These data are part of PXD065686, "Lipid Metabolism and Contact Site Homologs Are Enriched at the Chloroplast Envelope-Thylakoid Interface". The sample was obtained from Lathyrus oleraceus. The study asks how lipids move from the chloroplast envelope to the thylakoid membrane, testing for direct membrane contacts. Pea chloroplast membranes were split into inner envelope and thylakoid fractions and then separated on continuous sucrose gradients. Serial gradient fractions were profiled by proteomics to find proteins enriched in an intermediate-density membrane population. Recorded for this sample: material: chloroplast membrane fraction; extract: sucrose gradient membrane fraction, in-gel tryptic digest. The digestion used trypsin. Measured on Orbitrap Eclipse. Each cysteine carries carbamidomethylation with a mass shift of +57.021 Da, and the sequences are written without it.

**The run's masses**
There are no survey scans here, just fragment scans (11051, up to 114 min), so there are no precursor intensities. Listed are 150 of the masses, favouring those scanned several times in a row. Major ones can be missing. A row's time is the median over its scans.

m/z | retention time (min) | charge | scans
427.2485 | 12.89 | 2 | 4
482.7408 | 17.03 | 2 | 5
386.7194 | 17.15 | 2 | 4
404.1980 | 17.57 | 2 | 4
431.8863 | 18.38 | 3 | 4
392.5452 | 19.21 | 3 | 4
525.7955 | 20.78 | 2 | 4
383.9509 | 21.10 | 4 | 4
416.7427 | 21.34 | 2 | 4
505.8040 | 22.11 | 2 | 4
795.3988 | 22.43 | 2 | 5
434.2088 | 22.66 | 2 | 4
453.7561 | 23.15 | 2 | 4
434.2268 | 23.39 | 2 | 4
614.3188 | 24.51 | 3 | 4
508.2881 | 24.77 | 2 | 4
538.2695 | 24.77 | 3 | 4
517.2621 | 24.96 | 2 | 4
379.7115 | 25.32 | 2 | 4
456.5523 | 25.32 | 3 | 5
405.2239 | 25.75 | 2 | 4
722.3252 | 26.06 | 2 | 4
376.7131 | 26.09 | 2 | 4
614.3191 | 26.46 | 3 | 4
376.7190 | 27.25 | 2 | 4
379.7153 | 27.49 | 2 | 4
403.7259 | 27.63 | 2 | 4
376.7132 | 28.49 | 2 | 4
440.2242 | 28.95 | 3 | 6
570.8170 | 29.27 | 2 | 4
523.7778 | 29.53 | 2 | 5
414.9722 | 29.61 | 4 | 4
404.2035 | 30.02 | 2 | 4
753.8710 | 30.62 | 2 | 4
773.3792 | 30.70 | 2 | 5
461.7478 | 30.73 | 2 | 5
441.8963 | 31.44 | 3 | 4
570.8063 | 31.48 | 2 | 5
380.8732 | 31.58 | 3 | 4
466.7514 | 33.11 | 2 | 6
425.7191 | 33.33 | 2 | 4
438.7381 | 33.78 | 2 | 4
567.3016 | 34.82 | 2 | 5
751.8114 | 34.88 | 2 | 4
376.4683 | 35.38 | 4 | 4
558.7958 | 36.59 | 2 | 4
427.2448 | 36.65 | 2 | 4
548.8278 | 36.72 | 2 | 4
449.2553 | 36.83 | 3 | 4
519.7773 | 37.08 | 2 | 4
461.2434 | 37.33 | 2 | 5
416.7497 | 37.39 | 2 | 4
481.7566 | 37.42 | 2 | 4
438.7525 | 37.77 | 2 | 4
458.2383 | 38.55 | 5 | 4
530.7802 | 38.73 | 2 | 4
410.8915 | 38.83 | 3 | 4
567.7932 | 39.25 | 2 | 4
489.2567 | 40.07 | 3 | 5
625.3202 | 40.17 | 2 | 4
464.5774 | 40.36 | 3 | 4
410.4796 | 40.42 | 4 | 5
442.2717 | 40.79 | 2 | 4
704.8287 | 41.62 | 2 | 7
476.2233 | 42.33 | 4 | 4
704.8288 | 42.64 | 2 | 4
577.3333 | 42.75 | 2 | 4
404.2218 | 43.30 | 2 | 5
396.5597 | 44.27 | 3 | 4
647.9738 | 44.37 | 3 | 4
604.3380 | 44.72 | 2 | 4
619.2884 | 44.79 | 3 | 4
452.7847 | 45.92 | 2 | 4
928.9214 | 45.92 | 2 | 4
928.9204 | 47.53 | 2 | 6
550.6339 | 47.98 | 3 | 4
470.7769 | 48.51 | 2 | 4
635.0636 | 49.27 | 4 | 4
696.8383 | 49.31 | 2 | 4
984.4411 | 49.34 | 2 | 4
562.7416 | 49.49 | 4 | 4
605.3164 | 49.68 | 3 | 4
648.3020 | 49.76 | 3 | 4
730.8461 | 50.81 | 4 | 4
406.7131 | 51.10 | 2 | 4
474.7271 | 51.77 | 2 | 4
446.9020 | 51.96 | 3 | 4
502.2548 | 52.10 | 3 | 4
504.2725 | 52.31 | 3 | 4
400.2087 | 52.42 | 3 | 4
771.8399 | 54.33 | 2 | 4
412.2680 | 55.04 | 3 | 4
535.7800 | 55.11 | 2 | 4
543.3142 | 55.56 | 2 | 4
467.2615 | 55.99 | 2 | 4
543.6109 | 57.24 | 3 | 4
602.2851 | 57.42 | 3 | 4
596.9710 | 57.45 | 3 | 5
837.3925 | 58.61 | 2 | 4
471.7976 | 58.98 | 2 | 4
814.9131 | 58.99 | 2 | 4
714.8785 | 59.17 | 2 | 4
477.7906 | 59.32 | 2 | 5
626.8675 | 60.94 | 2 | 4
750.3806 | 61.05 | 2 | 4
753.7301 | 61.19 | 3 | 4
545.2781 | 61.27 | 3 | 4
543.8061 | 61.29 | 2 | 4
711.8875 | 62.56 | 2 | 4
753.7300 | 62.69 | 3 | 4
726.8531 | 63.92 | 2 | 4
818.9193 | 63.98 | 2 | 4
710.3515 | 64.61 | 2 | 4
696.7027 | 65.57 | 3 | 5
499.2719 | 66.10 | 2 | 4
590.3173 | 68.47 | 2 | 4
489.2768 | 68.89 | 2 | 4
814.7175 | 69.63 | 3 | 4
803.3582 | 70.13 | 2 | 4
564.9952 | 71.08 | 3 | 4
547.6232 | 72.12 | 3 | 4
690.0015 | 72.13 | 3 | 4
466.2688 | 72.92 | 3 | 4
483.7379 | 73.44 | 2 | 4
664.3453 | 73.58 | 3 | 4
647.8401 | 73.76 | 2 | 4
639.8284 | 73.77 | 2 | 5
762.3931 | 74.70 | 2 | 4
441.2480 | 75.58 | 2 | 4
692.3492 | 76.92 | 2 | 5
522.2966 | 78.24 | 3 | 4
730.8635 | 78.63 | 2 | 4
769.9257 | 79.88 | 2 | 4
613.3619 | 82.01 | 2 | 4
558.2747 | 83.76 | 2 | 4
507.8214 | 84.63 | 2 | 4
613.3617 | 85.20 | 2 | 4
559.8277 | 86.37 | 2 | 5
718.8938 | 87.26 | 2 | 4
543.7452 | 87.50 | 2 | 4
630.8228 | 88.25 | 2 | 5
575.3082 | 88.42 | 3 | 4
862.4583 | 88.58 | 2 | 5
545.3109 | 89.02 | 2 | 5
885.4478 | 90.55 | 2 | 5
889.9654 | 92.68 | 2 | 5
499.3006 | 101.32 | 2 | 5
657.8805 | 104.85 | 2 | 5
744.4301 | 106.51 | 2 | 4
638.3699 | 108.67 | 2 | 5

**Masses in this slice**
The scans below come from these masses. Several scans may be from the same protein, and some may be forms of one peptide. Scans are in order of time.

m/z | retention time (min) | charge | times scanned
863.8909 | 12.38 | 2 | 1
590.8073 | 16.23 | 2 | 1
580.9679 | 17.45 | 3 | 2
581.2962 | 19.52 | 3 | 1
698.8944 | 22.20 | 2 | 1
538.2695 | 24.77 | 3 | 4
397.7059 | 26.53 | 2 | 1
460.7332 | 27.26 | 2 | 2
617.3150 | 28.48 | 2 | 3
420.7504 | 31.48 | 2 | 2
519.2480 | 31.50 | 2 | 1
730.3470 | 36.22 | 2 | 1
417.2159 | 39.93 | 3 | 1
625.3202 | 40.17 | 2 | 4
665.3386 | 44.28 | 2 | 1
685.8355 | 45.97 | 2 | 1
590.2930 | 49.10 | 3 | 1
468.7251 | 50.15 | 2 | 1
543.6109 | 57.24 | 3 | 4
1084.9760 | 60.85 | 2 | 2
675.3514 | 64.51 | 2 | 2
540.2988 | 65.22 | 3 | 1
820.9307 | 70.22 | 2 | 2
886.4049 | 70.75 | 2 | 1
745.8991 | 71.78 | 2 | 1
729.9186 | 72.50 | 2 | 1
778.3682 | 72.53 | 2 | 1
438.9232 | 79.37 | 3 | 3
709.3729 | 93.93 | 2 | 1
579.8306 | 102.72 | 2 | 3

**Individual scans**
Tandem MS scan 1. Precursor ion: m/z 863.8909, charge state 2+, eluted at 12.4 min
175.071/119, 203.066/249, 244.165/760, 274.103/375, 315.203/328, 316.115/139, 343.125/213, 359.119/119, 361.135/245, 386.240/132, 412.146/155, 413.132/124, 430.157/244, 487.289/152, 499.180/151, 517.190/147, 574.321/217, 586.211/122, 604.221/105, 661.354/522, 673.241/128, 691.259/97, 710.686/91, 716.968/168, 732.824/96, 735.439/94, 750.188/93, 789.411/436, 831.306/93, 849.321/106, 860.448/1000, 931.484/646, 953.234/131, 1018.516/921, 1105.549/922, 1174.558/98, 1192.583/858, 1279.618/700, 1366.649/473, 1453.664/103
Fragment annotation: y2 244.165; y3 315.203; y4 386.240; y5 487.289; y6 574.321; y7 661.354; y8 789.411; y9 860.448; y10 931.484; y11 1018.516; y12 1105.549; y13 1192.583; y14 1279.618; y15 1366.649; b2 203.066; b3 274.103; b4 361.135; b4-H2O 343.125; b5-H2O 430.157; b6-H2O 517.190; b7-H2O 604.221; b8-H2O 691.259; b10-H2O 849.321; a2 175.071
Possible identities: {"SDASSSSSSAAQSSTAAPK": 0.99}
Protein: NAD(P)H-quinone oxidoreductase subunit O, chloroplastic (KIW84_052006, A0A9D4WNY5)

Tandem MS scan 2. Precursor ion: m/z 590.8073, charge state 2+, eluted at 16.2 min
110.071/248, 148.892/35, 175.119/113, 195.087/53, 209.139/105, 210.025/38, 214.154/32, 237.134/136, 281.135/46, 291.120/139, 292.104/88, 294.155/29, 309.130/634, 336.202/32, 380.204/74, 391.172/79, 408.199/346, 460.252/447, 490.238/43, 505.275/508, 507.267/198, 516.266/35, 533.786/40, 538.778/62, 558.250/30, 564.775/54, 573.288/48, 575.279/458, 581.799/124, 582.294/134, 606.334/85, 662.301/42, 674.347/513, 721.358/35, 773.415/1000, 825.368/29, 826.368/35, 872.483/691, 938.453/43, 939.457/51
Fragment annotation: -
Possible identities: unassigned
Some peaks fit a peptide that may have been co-isolated: NGHVVVNGVER, 2+, precursor 590.32. Ions: y1 175.119; b3 309.130; b4 408.199; y4 460.252; b5 507.267; b6 606.334

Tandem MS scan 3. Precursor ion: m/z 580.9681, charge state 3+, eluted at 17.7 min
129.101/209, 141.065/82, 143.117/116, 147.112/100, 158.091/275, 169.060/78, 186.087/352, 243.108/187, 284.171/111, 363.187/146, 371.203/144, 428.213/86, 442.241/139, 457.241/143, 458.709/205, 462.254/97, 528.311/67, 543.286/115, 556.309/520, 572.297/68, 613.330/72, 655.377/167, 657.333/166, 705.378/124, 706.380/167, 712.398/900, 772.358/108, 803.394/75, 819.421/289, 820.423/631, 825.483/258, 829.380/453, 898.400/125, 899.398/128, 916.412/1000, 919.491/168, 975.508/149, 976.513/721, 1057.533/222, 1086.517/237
Fragment annotation: y1 147.112; y2 284.171; y3 371.203; y4 442.241; y5 543.286; y6 657.333; y7 772.358; y8 829.380; y9 916.412; y9^2 458.709; y11 1086.517; b5 457.241; b6 556.309; b7 655.377; b8 712.398; b9 825.483; y1-H2O 129.101; y9-H2O 898.400; a6 528.311; y9-H2O iso1 899.398
Possible identities: {"KAGAEVVGISGDNTASHK": 0.99}
Protein: Peroxiredoxin Q, chloroplastic (KIW84_040684, A0A9D5AKE0)
Probably co-isolated: NAGVNGSVVSEK, 2+, precursor 580.80. Ions: b2 186.087; b3 243.108; y3 363.187; y4 462.254; y7 705.378; y8 819.421; y10 975.508

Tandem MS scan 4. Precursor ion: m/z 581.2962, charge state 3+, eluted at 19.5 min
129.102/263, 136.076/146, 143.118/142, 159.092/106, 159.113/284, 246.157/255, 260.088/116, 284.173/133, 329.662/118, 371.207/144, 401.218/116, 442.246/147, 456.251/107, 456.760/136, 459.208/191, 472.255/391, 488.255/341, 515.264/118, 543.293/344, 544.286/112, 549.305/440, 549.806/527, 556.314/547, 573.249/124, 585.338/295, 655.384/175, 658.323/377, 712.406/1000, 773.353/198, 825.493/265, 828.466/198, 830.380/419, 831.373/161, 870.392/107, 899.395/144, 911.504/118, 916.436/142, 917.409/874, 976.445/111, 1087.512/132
Compared with scan 3, the neutral mass is about 0.98 Da heavier. Recurring here: scan 3's b6, b7, b8, b9, y2, y3, y4 and y5. Moved by the same mass, divided by the ion's charge: that scan's y6 to 658.323, y7 to 773.353, y8 to 830.380, y9 to 917.409, y9^2 to 459.208.
Fragment annotation: y2 284.173; y3 371.207; y4 442.246; y5 543.293; y6 658.323; y6^2 329.662; y7 773.353; y8 830.380; y9 917.409; y9^2 459.208; y11 1087.512; b6 556.314; b7 655.384; b8 712.406; b9 825.493; b10^2 456.760; y1-H2O 129.102; y9-H2O 899.395; internal SGD 260.088
Possible identities: {"KAGAEVVGISGDN[Deamidated]TASHK": 0.98}
Protein: Peroxiredoxin Q, chloroplastic (KIW84_040684, A0A9D5AKE0)

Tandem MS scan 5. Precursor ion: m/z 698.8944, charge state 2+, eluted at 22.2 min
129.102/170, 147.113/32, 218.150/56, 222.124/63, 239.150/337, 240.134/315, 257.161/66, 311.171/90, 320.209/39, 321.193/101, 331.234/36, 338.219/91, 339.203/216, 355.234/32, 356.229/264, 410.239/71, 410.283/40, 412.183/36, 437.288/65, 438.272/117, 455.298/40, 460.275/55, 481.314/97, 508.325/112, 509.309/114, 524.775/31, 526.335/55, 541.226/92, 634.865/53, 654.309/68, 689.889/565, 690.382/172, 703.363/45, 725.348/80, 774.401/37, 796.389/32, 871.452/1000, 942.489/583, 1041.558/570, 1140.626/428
Fragment annotation: y1 147.113; y2 218.150; y3 331.234; y4 460.275; y6 703.363; y7 774.401; y8 871.452; y9 942.489; y10 1041.558; y11 1140.626; y12^2 634.865; b2 257.161; b3 356.229; b4 455.298; b5 526.335; y1-H2O 129.102; b2-H2O 239.150; b2-NH3 240.134; b3-H2O 338.219; b3-NH3 339.203; b4-H2O 437.288; b4-NH3 438.272; b5-H2O 508.325; b5-NH3 509.309; b10-H2O^2 524.775; p-H2O^2 689.889; p-NH3^2 690.382; internal PANE 412.183; internal PANEE 541.226; internal PANEEL 654.309
Possible identities: {"QKVVAPANEELAK": 0.99}
Protein: Chlorophyll a-b binding protein, chloroplastic (KIW84_013191, A0A9D5GXR9)

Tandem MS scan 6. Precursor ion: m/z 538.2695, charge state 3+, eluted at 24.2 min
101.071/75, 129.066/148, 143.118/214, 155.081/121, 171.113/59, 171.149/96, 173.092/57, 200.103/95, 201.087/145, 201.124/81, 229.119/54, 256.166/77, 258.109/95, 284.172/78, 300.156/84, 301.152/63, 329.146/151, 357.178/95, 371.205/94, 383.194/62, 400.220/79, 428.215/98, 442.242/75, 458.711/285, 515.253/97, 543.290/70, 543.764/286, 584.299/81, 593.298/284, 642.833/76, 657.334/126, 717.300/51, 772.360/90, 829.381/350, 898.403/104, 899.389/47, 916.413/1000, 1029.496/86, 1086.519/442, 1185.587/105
Relative to scan 3, this peptide measures about 128.10 Da lighter. Recurring here: that scan's y4, y5, y6, y7, y8, y9, y9^2 and y11. Moved by the same mass: that scan's b5 to 329.146 (b4 here), b6 to 428.215 (b5 here), b8 to 584.299 (b7 here).
Fragment annotation: y2 284.172; y3 371.205; y4 442.242; y5 543.290; y6 657.334; y7 772.360; y8 829.381; y9 916.413; y9^2 458.711; y10 1029.496; y10^2 515.253; y11 1086.519; y11^2 543.764; y12 1185.587; y12^2 593.298; y13^2 642.833; b2 129.066; b3 200.103; b4 329.146; b5 428.215; b7 584.299; y9-H2O 898.403; y9-NH3 899.389; a2 101.071; a4 301.152; a5 400.220; internal GI-CO 143.118; internal TA-H2O 155.081; internal GI 171.113; internal TA 173.092; internal AE 201.087; internal IS 201.124; internal EV 229.119; internal VVG 256.166; internal GAE 258.109; internal AEV 300.156; internal GAEV 357.178
Possible identities: {"AGAEVVGISGDNTASHK": 0.99}
Protein: Peroxiredoxin Q, chloroplastic (KIW84_040684, A0A9D5AKE0)

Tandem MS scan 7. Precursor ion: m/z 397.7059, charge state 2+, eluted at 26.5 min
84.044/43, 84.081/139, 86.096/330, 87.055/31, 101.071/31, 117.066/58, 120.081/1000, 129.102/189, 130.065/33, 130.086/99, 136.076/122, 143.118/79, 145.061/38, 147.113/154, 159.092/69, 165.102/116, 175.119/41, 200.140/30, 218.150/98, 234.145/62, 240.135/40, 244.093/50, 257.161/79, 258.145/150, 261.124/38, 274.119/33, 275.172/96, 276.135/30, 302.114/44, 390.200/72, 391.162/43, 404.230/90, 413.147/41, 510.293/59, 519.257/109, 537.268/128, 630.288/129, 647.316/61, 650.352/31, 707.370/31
Fragment annotation: y1 147.113; y2 275.172; y3 390.200; y4 537.268; y5 650.352; y6 707.370; b2 145.061; b3 258.145; y1-H2O 129.102; y1-NH3 130.086; y2-H2O 257.161; y4-H2O 519.257; b3-H2O 240.135; b6-H2O 630.288; a2 117.066; internal DQ 244.093; internal FDQ 391.162; Q-NH3 immonium 84.044; K-NH3 immonium 84.081; L/I immonium 86.096; Q immonium 101.071; F immonium 120.081
Possible identities: {"SGLFDQK": 0.99}
Protein: Uncharacterized protein (KIW84_054443, A0A9D4WXW1)

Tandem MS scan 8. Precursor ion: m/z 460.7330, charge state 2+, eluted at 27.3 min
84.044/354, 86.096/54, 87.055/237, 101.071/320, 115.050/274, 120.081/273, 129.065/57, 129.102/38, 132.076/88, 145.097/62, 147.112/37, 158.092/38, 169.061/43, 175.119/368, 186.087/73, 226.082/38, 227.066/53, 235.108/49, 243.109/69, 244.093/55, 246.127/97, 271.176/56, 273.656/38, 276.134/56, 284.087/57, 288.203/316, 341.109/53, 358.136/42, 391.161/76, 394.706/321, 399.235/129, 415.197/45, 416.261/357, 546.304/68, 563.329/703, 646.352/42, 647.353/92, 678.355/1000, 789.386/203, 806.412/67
Fragment annotation: y1 175.119; y2 288.203; y3 416.261; y4 563.329; y5 678.355; y6 806.412; b2 115.050; b3 243.109; b4 358.136; y1-NH3 158.092; y2-NH3 271.176; y3-NH3 399.235; y4-NH3 546.304; y4-NH3^2 273.656; y6-NH3 789.386; y6-H2O^2 394.706; b3-NH3 226.082; b4-NH3 341.109; a2 87.055; internal GQ 186.087; internal QD 244.093; internal FQ 276.134; internal QDF 391.161; Q-NH3 immonium 84.044; L/I immonium 86.096; Q immonium 101.071; F immonium 120.081
Possible identities: {"GGQDFQIR": 0.99}
Protein: PDZ domain-containing protein (KIW84_075429, A0A9D4VWN6)

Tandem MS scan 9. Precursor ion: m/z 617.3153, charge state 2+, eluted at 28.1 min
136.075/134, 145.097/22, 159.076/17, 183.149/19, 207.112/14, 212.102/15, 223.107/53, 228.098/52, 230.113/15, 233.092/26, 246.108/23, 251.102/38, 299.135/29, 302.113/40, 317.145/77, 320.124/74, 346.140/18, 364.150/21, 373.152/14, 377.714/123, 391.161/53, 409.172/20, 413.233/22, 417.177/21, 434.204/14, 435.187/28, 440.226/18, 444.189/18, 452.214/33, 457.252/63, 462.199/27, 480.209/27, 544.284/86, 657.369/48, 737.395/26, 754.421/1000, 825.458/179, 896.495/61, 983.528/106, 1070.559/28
Fragment annotation: y4 457.252; y5 544.284; y6 657.369; y7 754.421; y7^2 377.714; y8 825.458; y8^2 413.233; y9 896.495; y10 983.528; y11 1070.559; b2 251.102; b4 409.172; b5 480.209; y4-NH3 440.226; y7-NH3 737.395; b2-H2O 233.092; b3-H2O 320.124; b4-H2O 391.161; b5-H2O 462.199; a2 223.107; a5 452.214; internal SA 159.076; internal PN 212.102; internal SSA-H2O 228.098; internal SAA 230.113; internal SSA 246.108; internal SPN 299.135; internal SSAA 317.145; Y immonium 136.075
Possible identities: {"YSSAAPLSPNAR": 0.99}
Protein: PsbP domain-containing protein 5 (KIW84_050957, A0A9D5AFB2)

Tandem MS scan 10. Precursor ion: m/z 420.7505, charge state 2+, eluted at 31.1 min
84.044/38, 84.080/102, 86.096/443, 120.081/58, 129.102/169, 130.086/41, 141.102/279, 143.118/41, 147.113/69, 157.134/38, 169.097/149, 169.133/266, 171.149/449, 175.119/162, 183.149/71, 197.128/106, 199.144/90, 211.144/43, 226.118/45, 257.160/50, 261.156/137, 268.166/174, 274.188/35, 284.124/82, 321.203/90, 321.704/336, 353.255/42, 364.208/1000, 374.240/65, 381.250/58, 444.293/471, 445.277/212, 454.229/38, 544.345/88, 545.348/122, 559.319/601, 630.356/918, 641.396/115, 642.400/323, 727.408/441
Fragment annotation: y1 175.119; y2 274.188; y4 444.293; y5 559.319; y6 630.356; y7 727.408; y7^2 364.208; b2 211.144; b5 454.229; y2-NH3 257.160; a2 183.149; internal PA-CO 141.102; internal PA 169.097; internal PAD 284.124; L/I immonium 86.096
Possible identities: {"IPADGIVR": 0.99}
Protein: Polyamine N-acetyltransferase 1 (KIW84_072501, A0A9D4VMG0)
Probably co-isolated: VVPVALNK, 2+, precursor 420.27. Ions: y1 147.113; b2 199.144; y2 261.156; y3 374.240; y4 445.277; y5 544.345; y6 641.396

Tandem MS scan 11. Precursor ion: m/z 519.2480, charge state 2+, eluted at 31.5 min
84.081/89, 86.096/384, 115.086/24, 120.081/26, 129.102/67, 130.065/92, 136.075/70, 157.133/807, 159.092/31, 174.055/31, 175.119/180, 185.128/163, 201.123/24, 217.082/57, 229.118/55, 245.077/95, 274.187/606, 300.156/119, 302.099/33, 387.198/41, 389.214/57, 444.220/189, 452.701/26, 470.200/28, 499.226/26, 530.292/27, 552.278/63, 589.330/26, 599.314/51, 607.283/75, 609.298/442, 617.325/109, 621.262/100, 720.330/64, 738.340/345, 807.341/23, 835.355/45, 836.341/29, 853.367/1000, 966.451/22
Fragment annotation: y1 175.119; y2 274.187; y3 389.214; y4 552.278; y5 609.298; y6 738.340; y7 853.367; y8 966.451; b2 185.128; b3 300.156; y6-H2O 720.330; y7-H2O 835.355; y7-NH3 836.341; a2 157.133; internal LD-CO 201.123; internal DE-CO 217.082; internal LD 229.118; internal DE 245.077; internal DEG 302.099; L/I immonium 86.096; Y immonium 136.075
Possible identities: {"ALDEGYDVR": 0.99}
Protein: NmrA-like domain-containing protein (KIW84_050015, A0A9D4WIR4)

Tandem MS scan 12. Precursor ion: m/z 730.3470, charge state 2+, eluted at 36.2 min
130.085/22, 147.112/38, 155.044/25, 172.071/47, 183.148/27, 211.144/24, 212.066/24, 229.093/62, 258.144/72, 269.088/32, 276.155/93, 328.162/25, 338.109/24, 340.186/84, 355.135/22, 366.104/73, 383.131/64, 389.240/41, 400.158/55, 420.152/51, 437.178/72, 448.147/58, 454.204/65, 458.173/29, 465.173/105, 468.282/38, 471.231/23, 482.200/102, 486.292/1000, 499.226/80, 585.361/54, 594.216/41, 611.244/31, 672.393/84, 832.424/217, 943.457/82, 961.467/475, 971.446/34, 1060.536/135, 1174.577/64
Fragment annotation: y1 147.112; y2 276.155; y3 389.240; y4 486.292; y5 585.361; y6 672.393; y7 832.424; y8 961.467; y9 1060.536; y10 1174.577; b2 172.071; b4 400.158; b5 499.226; y1-NH3 130.085; y2-H2O 258.144; y4-H2O 468.282; y8-H2O 943.457; b2-NH3 155.044; b3-NH3 269.088; b4-NH3 383.131; b5-NH3 482.200; b6-NH3 611.244; a5 471.231; internal PL-CO 183.148; internal PL 211.144; internal NN 229.093; internal NNV 328.162; internal PLE 340.186
Possible identities: {"GNNNVECSVPLEK": 0.99}
Protein: Magnesium transporter (KIW84_057140, A0A9D4X523)

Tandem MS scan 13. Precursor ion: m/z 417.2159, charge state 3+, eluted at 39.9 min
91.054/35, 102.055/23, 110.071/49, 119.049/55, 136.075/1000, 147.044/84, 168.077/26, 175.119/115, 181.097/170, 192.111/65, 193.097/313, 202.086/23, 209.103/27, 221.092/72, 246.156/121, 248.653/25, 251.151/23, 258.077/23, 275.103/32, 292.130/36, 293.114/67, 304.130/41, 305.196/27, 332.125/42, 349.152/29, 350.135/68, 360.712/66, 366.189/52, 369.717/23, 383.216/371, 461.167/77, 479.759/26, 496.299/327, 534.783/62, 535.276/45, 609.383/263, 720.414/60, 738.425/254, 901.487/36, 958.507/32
Fragment annotation: y1 175.119; y2 246.156; y3 383.216; y3^2 192.111; y4 496.299; y4^2 248.653; y5 609.383; y5^2 305.196; y6 738.425; y6^2 369.717; y7 901.487; y8 958.507; y8^2 479.759; b2 292.130; b3 349.152; y3-NH3 366.189; y6-H2O 720.414; y6-H2O^2 360.712; y9-H2O^2 534.783; y9-NH3^2 535.276; b2-NH3 275.103; b3-NH3 332.125; internal GY-CO 193.097; internal HA 209.103; internal GY 221.092; internal IH 251.151; internal YE 293.114; internal GYE 350.135; E immonium 102.055; H immonium 110.071; Y immonium 136.075
Possible identities: {"YQGYELIHAR": 0.99}
Protein: Chlorophyll a-b binding protein, chloroplastic (KIW84_013191, A0A9D5GXR9)

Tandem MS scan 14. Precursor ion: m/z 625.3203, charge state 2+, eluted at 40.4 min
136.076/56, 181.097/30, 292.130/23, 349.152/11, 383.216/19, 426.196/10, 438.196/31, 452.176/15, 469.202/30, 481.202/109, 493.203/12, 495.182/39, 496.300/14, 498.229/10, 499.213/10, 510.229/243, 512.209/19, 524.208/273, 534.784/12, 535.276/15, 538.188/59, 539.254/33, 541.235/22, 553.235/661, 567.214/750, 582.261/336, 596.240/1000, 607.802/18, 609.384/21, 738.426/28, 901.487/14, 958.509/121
The same neutral mass as scan 13, at another charge and at about the same time. Recurring here: that scan's b2, b3, y3, y4, y5, y6, y7 and y8.
Fragment annotation: y3 383.216; y4 496.300; y5 609.384; y6 738.426; y7 901.487; y8 958.509; b2 292.130; b3 349.152; y9-H2O^2 534.784; y9-NH3^2 535.276; Y immonium 136.076
Possible identities: {"YQGYELIHAR": 0.90}
Protein: Chlorophyll a-b binding protein, chloroplastic (KIW84_013191, A0A9D5GXR9)

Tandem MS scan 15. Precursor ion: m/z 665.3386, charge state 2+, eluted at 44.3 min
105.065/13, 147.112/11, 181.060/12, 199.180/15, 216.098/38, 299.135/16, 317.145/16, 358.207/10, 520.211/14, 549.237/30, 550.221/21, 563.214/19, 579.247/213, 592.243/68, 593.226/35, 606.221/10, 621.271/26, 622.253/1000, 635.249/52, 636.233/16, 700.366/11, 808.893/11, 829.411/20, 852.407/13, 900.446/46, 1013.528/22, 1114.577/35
Fragment annotation: y1 147.112; y5 700.366; y6 829.411; y7 900.446; y8 1013.528; y9 1114.577; b2 216.098; b3 317.145; b3-H2O 299.135
Possible identities: {"SQTLAEQYYVK": 0.90}
Protein: Cytochrome c oxidase subunit 6b-1 (KIW84_022221, A0A9D4YBY6)

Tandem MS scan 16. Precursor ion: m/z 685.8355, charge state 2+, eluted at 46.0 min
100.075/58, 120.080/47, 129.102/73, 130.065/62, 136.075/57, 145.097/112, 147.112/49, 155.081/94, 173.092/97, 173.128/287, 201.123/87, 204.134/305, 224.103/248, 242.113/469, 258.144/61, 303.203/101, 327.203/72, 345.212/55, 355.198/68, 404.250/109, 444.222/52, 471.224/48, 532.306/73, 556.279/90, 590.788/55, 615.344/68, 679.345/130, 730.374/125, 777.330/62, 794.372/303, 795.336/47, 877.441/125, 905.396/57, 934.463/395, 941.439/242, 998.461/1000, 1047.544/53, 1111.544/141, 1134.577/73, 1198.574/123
Fragment annotation: y1 147.112; y2 204.134; y3 303.203; y4 404.250; y5 532.306; y6 679.345; y7 794.372; y8 941.439; y8^2 471.224; y9 998.461; y10 1111.544; y10^2 556.279; y11 1198.574; b2 173.092; y1-H2O 129.102; y6-CH4SO 615.344; y7-CH4SO 730.374; y8-CH4SO 877.441; y9-CH4SO 934.463; y10-CH4SO 1047.544; y11-CH4SO 1134.577; y11-H2O^2 590.788; b2-H2O 155.081; b3-H2O 242.113; b4-H2O 355.198; a2 145.097; internal SL-CO 173.128; internal SL 201.123; internal SLG 258.144; F immonium 120.080
Possible identities: {"ATSLGFDM[Oxidation]QTVGK": 0.99}
Protein: AIG1-type G domain-containing protein (KIW84_014572, A0A9D5GZA4)

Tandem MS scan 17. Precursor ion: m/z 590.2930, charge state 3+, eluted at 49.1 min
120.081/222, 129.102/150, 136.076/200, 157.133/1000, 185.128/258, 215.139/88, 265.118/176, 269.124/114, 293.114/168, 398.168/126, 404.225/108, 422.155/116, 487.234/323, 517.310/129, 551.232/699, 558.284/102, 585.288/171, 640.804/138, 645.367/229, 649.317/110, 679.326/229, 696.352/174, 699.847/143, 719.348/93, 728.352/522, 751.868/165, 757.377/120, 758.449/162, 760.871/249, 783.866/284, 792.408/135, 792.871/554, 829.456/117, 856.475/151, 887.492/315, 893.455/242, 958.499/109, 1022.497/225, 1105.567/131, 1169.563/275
Fragment annotation: y4 551.232; y5 679.326; y6 792.408; y7 893.455; y8 1022.497; y9 1169.563; y9^2 585.288; y10^2 649.317; y11^2 699.847; y12^2 728.352; y13^2 792.871; b2 185.128; y1-H2O 129.102; y4-CH4SO 487.234; y7-CH4SO 829.456; y8-CH4SO 958.499; y9-CH4SO 1105.567; y10-NH3^2 640.804; y12-CH4SO^2 696.352; y12-H2O^2 719.348; y13-CH4SO^2 760.871; y13-H2O^2 783.866; a2 157.133; internal TL 215.139; F immonium 120.081
Possible identities: {"ALEGTQFETLKPCM[Oxidation]K": 0.99}
Protein: Large ribosomal subunit protein uL10c (KIW84_040229, A0A9D4X4R9)

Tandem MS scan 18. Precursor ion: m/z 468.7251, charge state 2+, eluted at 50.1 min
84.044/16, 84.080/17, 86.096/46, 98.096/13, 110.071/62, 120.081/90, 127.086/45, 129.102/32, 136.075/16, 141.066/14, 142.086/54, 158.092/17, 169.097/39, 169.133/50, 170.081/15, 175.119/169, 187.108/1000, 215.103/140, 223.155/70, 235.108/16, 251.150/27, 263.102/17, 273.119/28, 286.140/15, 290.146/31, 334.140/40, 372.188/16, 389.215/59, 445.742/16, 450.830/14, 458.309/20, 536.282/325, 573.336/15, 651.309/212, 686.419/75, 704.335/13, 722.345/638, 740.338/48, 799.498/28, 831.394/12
Fragment annotation: y1 175.119; y2 290.146; y3 389.215; y4 536.282; y5 651.309; y6 722.345; b2 215.103; b3 286.140; y1-NH3 158.092; y2-NH3 273.119; y3-NH3 372.188; y6-H2O 704.335; a2 187.108; internal DF-CO 235.108; internal DF 263.102; internal ADF 334.140; F immonium 120.081
Possible identities: {"DVADFVDR": 0.99}
Protein: Probable sodium/metabolite cotransporter BASS4, chloroplastic (KIW84_062931, A0A9D4W844)

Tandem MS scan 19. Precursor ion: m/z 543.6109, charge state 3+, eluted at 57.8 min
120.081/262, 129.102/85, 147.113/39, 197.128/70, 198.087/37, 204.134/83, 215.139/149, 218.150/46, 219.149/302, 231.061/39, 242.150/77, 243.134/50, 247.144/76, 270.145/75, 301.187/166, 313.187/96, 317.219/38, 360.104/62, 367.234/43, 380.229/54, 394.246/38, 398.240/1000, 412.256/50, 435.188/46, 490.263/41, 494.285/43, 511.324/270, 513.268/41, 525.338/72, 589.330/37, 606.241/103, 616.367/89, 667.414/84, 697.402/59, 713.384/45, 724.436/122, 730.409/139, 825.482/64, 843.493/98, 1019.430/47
Fragment annotation: y1 147.113; y2 204.134; y3 301.187; y4 398.240; y5 511.324; y7 667.414; y8 724.436; y9 825.482; b2 247.144; b5 606.241; b10 1019.430; y1-H2O 129.102; y4-H2O 380.229; a2 219.149; internal DD 231.061; internal DDE 360.104; internal GVIP 367.234; internal PTTGGV 513.268; F immonium 120.081
Possible identities: {"FVDDEPTTGGVIPPGK": 0.99}
Protein: Photosystem II 22 kDa protein, chloroplastic (KIW84_052636, A0A0N7BU01)
Probably co-isolated: ELLNGELVAK, 2+, precursor 543.31. Ions: y2 218.150; b2 243.134; y3 317.219; y6 616.367; y7 730.409; y8 843.493

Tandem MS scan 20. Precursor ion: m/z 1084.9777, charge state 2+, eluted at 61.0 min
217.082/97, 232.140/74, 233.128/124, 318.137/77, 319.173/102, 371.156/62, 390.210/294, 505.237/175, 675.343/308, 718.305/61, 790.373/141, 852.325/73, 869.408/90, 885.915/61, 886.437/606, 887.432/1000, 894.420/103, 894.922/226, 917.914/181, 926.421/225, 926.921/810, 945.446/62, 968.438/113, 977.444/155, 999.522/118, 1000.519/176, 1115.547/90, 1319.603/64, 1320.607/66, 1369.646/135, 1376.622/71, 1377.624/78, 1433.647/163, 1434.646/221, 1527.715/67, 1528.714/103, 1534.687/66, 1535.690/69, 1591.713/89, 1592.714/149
Fragment annotation: y2 232.140; y3 319.173; y4 390.210; y5 505.237; y7 675.343; y8 790.373; y9 887.432; y10 1000.519; y11 1115.547; y13 1319.603; y14 1376.622; y15 1433.647; y16 1534.687; y17 1591.713; y19^2 926.421; b2 217.082; b3 318.137; y9-H2O 869.408; y15-CH4SO 1369.646; y17-CH4SO 1527.715; y19-CH4SO^2 894.420; y19-NH3^2 917.914; y20-NH3^2 968.438; b7-H2O 718.305; y13 iso1 1320.607; y14 iso1 1377.624; y15 iso1 1434.646; y17-CH4SO iso1 1528.714; y16 iso1 1535.690; y17 iso1 1592.714
Possible identities: {"TDTPYGTGGGM[Oxidation]DLPN[Deamidated]GLDASGR": 0.98}
Protein: Photosystem II 10 kDa polypeptide, chloroplastic (KIW84_010153, A0A9D5BDU1)

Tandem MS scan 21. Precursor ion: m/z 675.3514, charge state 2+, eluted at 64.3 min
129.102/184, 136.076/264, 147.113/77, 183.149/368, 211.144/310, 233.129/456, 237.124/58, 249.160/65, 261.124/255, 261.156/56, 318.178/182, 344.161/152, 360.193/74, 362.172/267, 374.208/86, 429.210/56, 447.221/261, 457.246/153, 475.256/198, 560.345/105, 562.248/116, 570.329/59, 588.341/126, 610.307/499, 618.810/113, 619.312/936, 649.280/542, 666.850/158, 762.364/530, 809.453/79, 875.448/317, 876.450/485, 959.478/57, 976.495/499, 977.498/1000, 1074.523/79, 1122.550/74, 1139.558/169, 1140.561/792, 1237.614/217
Fragment annotation: y1 147.113; y2 261.156; y3 318.178; y4 447.221; y5 562.248; y6 649.280; y7 762.364; y8 875.448; y9 976.495; y10 1139.558; y11^2 618.810; b2 211.144; b3 374.208; b4 475.256; b5 588.341; y1-H2O 129.102; y4-H2O 429.210; y9-NH3 959.478; b4-H2O 457.246; b5-H2O 570.329; a2 183.149; a5 560.345; internal PY-CO 233.129; internal PY 261.124; internal PYT-H2O 344.161; internal PYT 362.172; Y immonium 136.076
Possible identities: {"LPYTLLSDEGNK": 0.99}
Protein: Peroxiredoxin Q, chloroplastic (KIW84_040684, A0A9D5AKE0)

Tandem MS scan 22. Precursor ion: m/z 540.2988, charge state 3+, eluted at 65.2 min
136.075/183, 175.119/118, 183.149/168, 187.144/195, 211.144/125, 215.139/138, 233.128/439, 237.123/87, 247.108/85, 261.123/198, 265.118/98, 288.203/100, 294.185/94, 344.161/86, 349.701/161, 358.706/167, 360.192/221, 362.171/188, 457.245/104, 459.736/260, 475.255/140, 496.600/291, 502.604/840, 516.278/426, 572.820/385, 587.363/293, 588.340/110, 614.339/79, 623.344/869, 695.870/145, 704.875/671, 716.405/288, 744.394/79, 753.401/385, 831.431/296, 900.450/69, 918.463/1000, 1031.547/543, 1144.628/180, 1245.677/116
Against scan 21, this peptide measures about 269.19 Da heavier. Shared peaks include that scan's b2, b4 and b5. Moved by the same mass: that scan's y3 to 587.363 (y5 here), y4 to 716.405 (y6 here), y5 to 831.431 (y7 here), y6 to 918.463 (y8 here), y7 to 1031.547 (y9 here).
Fragment annotation: y1 175.119; y2 288.203; y5 587.363; y5^2 294.185; y6 716.405; y6^2 358.706; y7 831.431; y8 918.463; y8^2 459.736; y9 1031.547; y9^2 516.278; y10 1144.628; y10^2 572.820; y11 1245.677; y11^2 623.344; y12^2 704.875; y13^2 753.401; y13^3 502.604; b2 211.144; b4 475.255; b5 588.340; y6-H2O^2 349.701; y8-H2O 900.450; y11-H2O^2 614.339; y12-H2O^2 695.870; y13-H2O^2 744.394; b4-H2O 457.245; a2 183.149; internal TL-CO 187.144; internal TL 215.139; internal PY-CO 233.128; internal YT-CO 237.123; internal YT-H2O 247.108; internal PY 261.123; internal YT 265.118; internal PYT-H2O 344.161; internal PYT 362.171; Y immonium 136.075
Possible identities: {"LPYTLLSDEGNKIR": 0.99}
Protein: Peroxiredoxin Q, chloroplastic (KIW84_040684, A0A9D5AKE0)

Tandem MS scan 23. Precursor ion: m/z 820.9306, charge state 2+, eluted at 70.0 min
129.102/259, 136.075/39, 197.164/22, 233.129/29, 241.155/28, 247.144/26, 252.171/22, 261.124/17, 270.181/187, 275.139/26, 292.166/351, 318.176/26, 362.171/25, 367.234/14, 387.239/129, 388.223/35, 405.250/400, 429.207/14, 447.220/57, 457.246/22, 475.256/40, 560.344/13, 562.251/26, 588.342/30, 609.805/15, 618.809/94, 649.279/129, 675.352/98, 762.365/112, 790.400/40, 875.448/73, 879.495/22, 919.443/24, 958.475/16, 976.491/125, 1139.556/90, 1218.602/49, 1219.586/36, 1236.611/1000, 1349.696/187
Against scan 21, this peptide measures about 291.16 Da heavier. The peaks in common include that scan's y4, y5, y6, y7, y8, y9, y10 and y11^2. Moved by the same mass: scan 21's b5 to 879.495 (b7 here).
Fragment annotation: y3 318.176; y4 447.220; y5 562.251; y6 649.279; y7 762.365; y8 875.448; y9 976.491; y10 1139.556; y11 1236.611; y11^2 618.809; y12 1349.696; y12^2 675.352; b2 292.166; b3 405.250; b7 879.495; y1-H2O 129.102; y4-H2O 429.207; y9-H2O 958.475; y11-H2O 1218.602; y11-NH3 1219.586; y11-H2O^2 609.805; b2-NH3 275.139; b3-H2O 387.239; b3-NH3 388.223; internal PY-CO 233.129; internal PY 261.124; internal PYT 362.171; internal LPYT 475.256; internal PYTLL 588.342; Y immonium 136.075
Possible identities: {"YKLPYTLLSDEGNK": 0.99}
Protein: Peroxiredoxin Q, chloroplastic (KIW84_040684, A0A9D5AKE0)

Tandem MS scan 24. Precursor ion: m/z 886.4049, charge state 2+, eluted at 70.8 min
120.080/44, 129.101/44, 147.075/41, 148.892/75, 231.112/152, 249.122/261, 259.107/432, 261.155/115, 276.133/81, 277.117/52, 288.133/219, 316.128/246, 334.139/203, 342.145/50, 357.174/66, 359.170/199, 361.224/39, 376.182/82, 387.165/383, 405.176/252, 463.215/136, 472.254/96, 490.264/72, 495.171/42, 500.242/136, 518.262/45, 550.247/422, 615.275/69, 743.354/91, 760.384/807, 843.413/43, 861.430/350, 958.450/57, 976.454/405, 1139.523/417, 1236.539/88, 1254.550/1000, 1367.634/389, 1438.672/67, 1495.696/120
Fragment annotation: y2 261.155; y3 376.182; y4 463.215; y5 550.247; y7 760.384; y8 861.430; y9 976.454; y10 1139.523; y11 1254.550; y12 1367.634; y13 1438.672; y14 1495.696; b2 277.117; b3 334.139; b4 405.176; b5 518.262; y1-H2O 129.101; y7-NH3 743.354; y8-H2O 843.413; y9-H2O 958.450; y11-H2O 1236.539; b2-H2O 259.107; b3-H2O 316.128; b4-H2O 387.165; b6-H2O 615.275; a2 249.122; a5 490.264; internal FGA 276.133; internal GAID 357.174; internal DYDT 495.171; F immonium 120.080
Possible identities: {"EFGAIDYDTPISSDNK": 0.99}
Protein: Uncharacterized protein (KIW84_076871, A0A9D5A003)

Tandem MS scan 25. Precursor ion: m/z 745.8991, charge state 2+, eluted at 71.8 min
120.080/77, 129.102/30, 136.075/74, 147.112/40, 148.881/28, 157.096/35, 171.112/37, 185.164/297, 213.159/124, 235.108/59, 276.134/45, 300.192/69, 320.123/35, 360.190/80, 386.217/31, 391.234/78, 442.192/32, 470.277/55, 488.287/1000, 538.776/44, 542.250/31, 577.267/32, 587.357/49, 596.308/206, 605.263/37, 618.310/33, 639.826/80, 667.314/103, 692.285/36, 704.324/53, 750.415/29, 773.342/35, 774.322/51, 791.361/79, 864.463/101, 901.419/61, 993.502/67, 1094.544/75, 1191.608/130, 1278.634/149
Fragment annotation: y1 147.112; y3 391.234; y4 488.287; y5 587.357; y6 750.415; y7 864.463; y8 993.502; y9 1094.544; y10 1191.608; y10^2 596.308; y11 1278.634; y11^2 639.826; b2 213.159; b3 300.192; y1-H2O 129.102; y4-H2O 470.277; y9-H2O^2 538.776; a2 185.164; internal YVP 360.190; internal PTEN 442.192; internal PTENYV 704.324; F immonium 120.080; Y immonium 136.075
Possible identities: {"LVSPTENYVPPFK": 0.99}
Protein: PsbP domain-containing protein 5 (KIW84_050957, A0A9D5AFB2)

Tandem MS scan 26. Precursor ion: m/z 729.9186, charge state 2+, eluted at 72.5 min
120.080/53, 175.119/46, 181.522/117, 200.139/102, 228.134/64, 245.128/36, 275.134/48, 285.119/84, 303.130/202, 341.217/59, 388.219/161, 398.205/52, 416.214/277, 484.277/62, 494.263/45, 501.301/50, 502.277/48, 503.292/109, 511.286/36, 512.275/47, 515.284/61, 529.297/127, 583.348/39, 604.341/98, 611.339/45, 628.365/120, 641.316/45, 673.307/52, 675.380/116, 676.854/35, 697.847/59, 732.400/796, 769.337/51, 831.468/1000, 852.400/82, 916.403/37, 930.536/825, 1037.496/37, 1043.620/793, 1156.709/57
Fragment annotation: y1 175.119; y5 503.292; y6 604.341; y7 675.380; y8 732.400; y9 831.468; y10 930.536; y11 1043.620; y12 1156.709; b3 303.130; b4 416.214; b5 529.297; b6 628.365; b3-H2O 285.119; b4-H2O 398.205; b5-H2O 511.286; b5-NH3 512.275; b6-NH3 611.339; a3 275.134; a4 388.219; a5 501.301; internal NI-CO 200.139; internal NI 228.134; internal NIL 341.217
Possible identities: {"STNILVVGATGTLGR": 0.99}
Protein: NmrA-like domain-containing protein (KIW84_050015, A0A9D4WIR4)

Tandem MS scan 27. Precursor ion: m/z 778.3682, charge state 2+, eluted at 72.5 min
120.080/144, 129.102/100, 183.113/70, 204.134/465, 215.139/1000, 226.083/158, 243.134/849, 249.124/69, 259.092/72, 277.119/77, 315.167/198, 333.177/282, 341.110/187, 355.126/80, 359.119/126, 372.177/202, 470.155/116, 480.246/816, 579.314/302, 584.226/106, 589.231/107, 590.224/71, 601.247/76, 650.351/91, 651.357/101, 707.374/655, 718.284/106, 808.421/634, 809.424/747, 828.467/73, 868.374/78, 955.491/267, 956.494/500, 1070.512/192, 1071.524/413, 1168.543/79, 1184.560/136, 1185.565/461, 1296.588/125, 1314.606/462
Fragment annotation: y2 204.134; y3 333.177; y4 480.246; y5 579.314; y6 650.351; y7 707.374; y8 808.421; y9 955.491; y10 1070.512; y11 1184.560; b2 243.134; b3 372.177; b5 601.247; y1-H2O 129.102; y3-H2O 315.167; b5-NH3 584.226; a2 215.139; internal FT 249.124; internal EE 259.092; internal FE 277.119; internal END-H2O 341.110; internal END 359.119; F immonium 120.080
Possible identities: {"LEENDFTGAVFEGK": 0.99}
Protein: Large ribosomal subunit protein uL10c (KIW84_040229, A0A9D4X4R9)

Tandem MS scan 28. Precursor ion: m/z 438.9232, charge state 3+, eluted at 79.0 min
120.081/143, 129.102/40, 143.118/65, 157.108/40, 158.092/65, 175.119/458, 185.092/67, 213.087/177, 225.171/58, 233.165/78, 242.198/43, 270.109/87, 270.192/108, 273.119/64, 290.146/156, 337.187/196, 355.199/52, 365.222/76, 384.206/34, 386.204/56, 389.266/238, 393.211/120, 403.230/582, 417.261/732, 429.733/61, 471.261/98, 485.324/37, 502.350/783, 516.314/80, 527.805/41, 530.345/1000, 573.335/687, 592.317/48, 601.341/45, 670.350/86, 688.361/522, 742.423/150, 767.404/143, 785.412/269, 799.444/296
Fragment annotation: y1 175.119; y2 290.146; y3 403.230; y4 516.314; y5 573.335; y6 688.361; y7 785.412; y7^2 393.211; b2 270.192; b3 417.261; b4 530.345; b6 742.423; b7 799.444; y1-H2O 157.108; y1-NH3 158.092; y2-NH3 273.119; y3-NH3 386.204; y6-H2O 670.350; y7-H2O 767.404; y7-H2O^2 384.206; a2 242.198; a3 389.266; a4 502.350; internal PD-CO 185.092; internal PD 213.087; internal PDG 270.109; F immonium 120.081
Possible identities: {"RIFLPDGLLDR": 0.99}
Protein: Chlorophyll a-b binding protein, chloroplastic (KIW84_013191, A0A9D5GXR9)

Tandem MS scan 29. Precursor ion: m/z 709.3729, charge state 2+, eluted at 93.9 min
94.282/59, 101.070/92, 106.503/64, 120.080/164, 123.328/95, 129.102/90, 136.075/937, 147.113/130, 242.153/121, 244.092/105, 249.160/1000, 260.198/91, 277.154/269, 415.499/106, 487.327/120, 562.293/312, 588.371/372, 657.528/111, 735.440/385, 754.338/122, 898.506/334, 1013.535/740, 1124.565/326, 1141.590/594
Fragment annotation: y1 147.113; y2 260.198; y4 487.327; y5 588.371; y6 735.440; y7 898.506; y8 1013.535; y9 1141.590; b2 277.154; y1-H2O 129.102; y9-NH3 1124.565; y9-H2O^2 562.293; a2 249.160; internal QD 244.092; Q immonium 101.070; F immonium 120.080; Y immonium 136.075
Possible identities: {"YLQDYFTNILK": 0.99}
Protein: NmrA-like domain-containing protein (KIW84_050015, A0A9D4WIR4)

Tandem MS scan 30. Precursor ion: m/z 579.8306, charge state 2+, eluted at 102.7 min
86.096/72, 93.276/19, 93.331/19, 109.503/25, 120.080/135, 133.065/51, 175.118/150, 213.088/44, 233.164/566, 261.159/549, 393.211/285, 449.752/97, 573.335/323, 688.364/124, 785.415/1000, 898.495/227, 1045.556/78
Relative to scan 28, the neutral mass is about 156.10 Da lighter. Shared peaks include scan 28's y1, y5, y6, y7 and y7^2. Moved by the same mass: scan 28's b3 to 261.159 (b2 here).
Fragment annotation: y1 175.118; y5 573.335; y6 688.364; y7 785.415; y7^2 393.211; y8 898.495; y8^2 449.752; y9 1045.556; b2 261.159; a2 233.164; internal PD 213.088; L/I immonium 86.096; F immonium 120.080
Possible identities: {"IFLPDGLLDR": 0.99}
Protein: Chlorophyll a-b binding protein, chloroplastic (KIW84_013191, A0A9D5GXR9)

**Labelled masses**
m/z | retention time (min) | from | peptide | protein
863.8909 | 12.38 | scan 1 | SDASSSSSSAAQSSTAAPK | NAD(P)H-quinone oxidoreductase subunit O, chloroplastic (A0A9D4WNY5)
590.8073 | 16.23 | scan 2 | unassigned | -
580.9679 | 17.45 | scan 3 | KAGAEVVGISGDNTASHK | Peroxiredoxin Q, chloroplastic (A0A9D5AKE0)
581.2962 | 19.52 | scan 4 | KAGAEVVGISGDN[Deamidated]TASHK | Peroxiredoxin Q, chloroplastic (A0A9D5AKE0)
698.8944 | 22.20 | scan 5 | QKVVAPANEELAK | Chlorophyll a-b binding protein, chloroplastic (A0A9D5GXR9)
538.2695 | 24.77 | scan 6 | AGAEVVGISGDNTASHK | Peroxiredoxin Q, chloroplastic (A0A9D5AKE0)
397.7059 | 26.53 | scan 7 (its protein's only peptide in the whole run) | SGLFDQK | Uncharacterized protein (A0A9D4WXW1) (rests on one peptide)
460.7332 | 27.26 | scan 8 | GGQDFQIR | PDZ domain-containing protein (A0A9D4VWN6)
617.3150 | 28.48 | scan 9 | YSSAAPLSPNAR | PsbP domain-containing protein 5 (A0A9D5AFB2)
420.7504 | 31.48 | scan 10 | IPADGIVR | Polyamine N-acetyltransferase 1 (A0A9D4VMG0)
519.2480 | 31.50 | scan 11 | ALDEGYDVR | NmrA-like domain-containing protein (A0A9D4WIR4)
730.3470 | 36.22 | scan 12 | GNNNVECSVPLEK | Magnesium transporter (A0A9D4X523)
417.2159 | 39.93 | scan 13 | YQGYELIHAR | Chlorophyll a-b binding protein, chloroplastic (A0A9D5GXR9)
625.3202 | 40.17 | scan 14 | YQGYELIHAR | Chlorophyll a-b binding protein, chloroplastic (A0A9D5GXR9)
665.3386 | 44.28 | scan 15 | SQTLAEQYYVK | Cytochrome c oxidase subunit 6b-1 (A0A9D4YBY6)
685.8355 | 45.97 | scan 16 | ATSLGFDM[Oxidation]QTVGK | AIG1-type G domain-containing protein (A0A9D5GZA4)
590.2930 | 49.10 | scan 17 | ALEGTQFETLKPCM[Oxidation]K | Large ribosomal subunit protein uL10c (A0A9D4X4R9)
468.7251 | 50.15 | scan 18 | DVADFVDR | Probable sodium/metabolite cotransporter BASS4, chloroplastic (A0A9D4W844)
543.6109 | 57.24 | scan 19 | FVDDEPTTGGVIPPGK | Photosystem II 22 kDa protein, chloroplastic (A0A0N7BU01)
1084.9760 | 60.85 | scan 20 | TDTPYGTGGGM[Oxidation]DLPN[Deamidated]GLDASGR | Photosystem II 10 kDa polypeptide, chloroplastic (A0A9D5BDU1)
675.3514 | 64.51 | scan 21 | LPYTLLSDEGNK | Peroxiredoxin Q, chloroplastic (A0A9D5AKE0)
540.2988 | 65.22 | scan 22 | LPYTLLSDEGNKIR | Peroxiredoxin Q, chloroplastic (A0A9D5AKE0)
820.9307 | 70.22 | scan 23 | YKLPYTLLSDEGNK | Peroxiredoxin Q, chloroplastic (A0A9D5AKE0)
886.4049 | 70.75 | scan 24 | EFGAIDYDTPISSDNK | Uncharacterized protein (A0A9D5A003)
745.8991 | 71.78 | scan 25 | LVSPTENYVPPFK | PsbP domain-containing protein 5 (A0A9D5AFB2)
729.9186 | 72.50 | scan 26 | STNILVVGATGTLGR | NmrA-like domain-containing protein (A0A9D4WIR4)
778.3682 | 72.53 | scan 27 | LEENDFTGAVFEGK | Large ribosomal subunit protein uL10c (A0A9D4X4R9)
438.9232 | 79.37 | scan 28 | RIFLPDGLLDR | Chlorophyll a-b binding protein, chloroplastic (A0A9D5GXR9)
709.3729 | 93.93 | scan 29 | YLQDYFTNILK | NmrA-like domain-containing protein (A0A9D4WIR4)
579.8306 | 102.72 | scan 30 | IFLPDGLLDR | Chlorophyll a-b binding protein, chloroplastic (A0A9D5GXR9)

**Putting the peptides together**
- Scans 3, 4, 6, 21, 22 and 23: 5 peptides of Peroxiredoxin Q, chloroplastic (KIW84_040684, A0A9D5AKE0). These scans cover residues 134-151 and 157-172 of its 223 residues.
- Scans 5, 13, 14, 28 and 30: 4 peptides of Chlorophyll a-b binding protein, chloroplastic (KIW84_013191, A0A9D5GXR9). These scans cover residues 57-69, 76-86 and 118-127 of its 288 residues.
- Scans 9 and 25: 2 peptides of PsbP domain-containing protein 5 (KIW84_050957, A0A9D5AFB2). These scans cover residues 303-314 and 455-467 of its 473 residues.
- Scans 11, 26 and 29: 3 peptides of NmrA-like domain-containing protein (KIW84_050015, A0A9D4WIR4). These scans cover residues 73-87, 93-101 and 363-373 of its 389 residues.
- Scans 17 and 27: 2 peptides of Large ribosomal subunit protein uL10c (KIW84_040229, A0A9D4X4R9). These scans cover residues 114-128 and 157-170 of its 235 residues.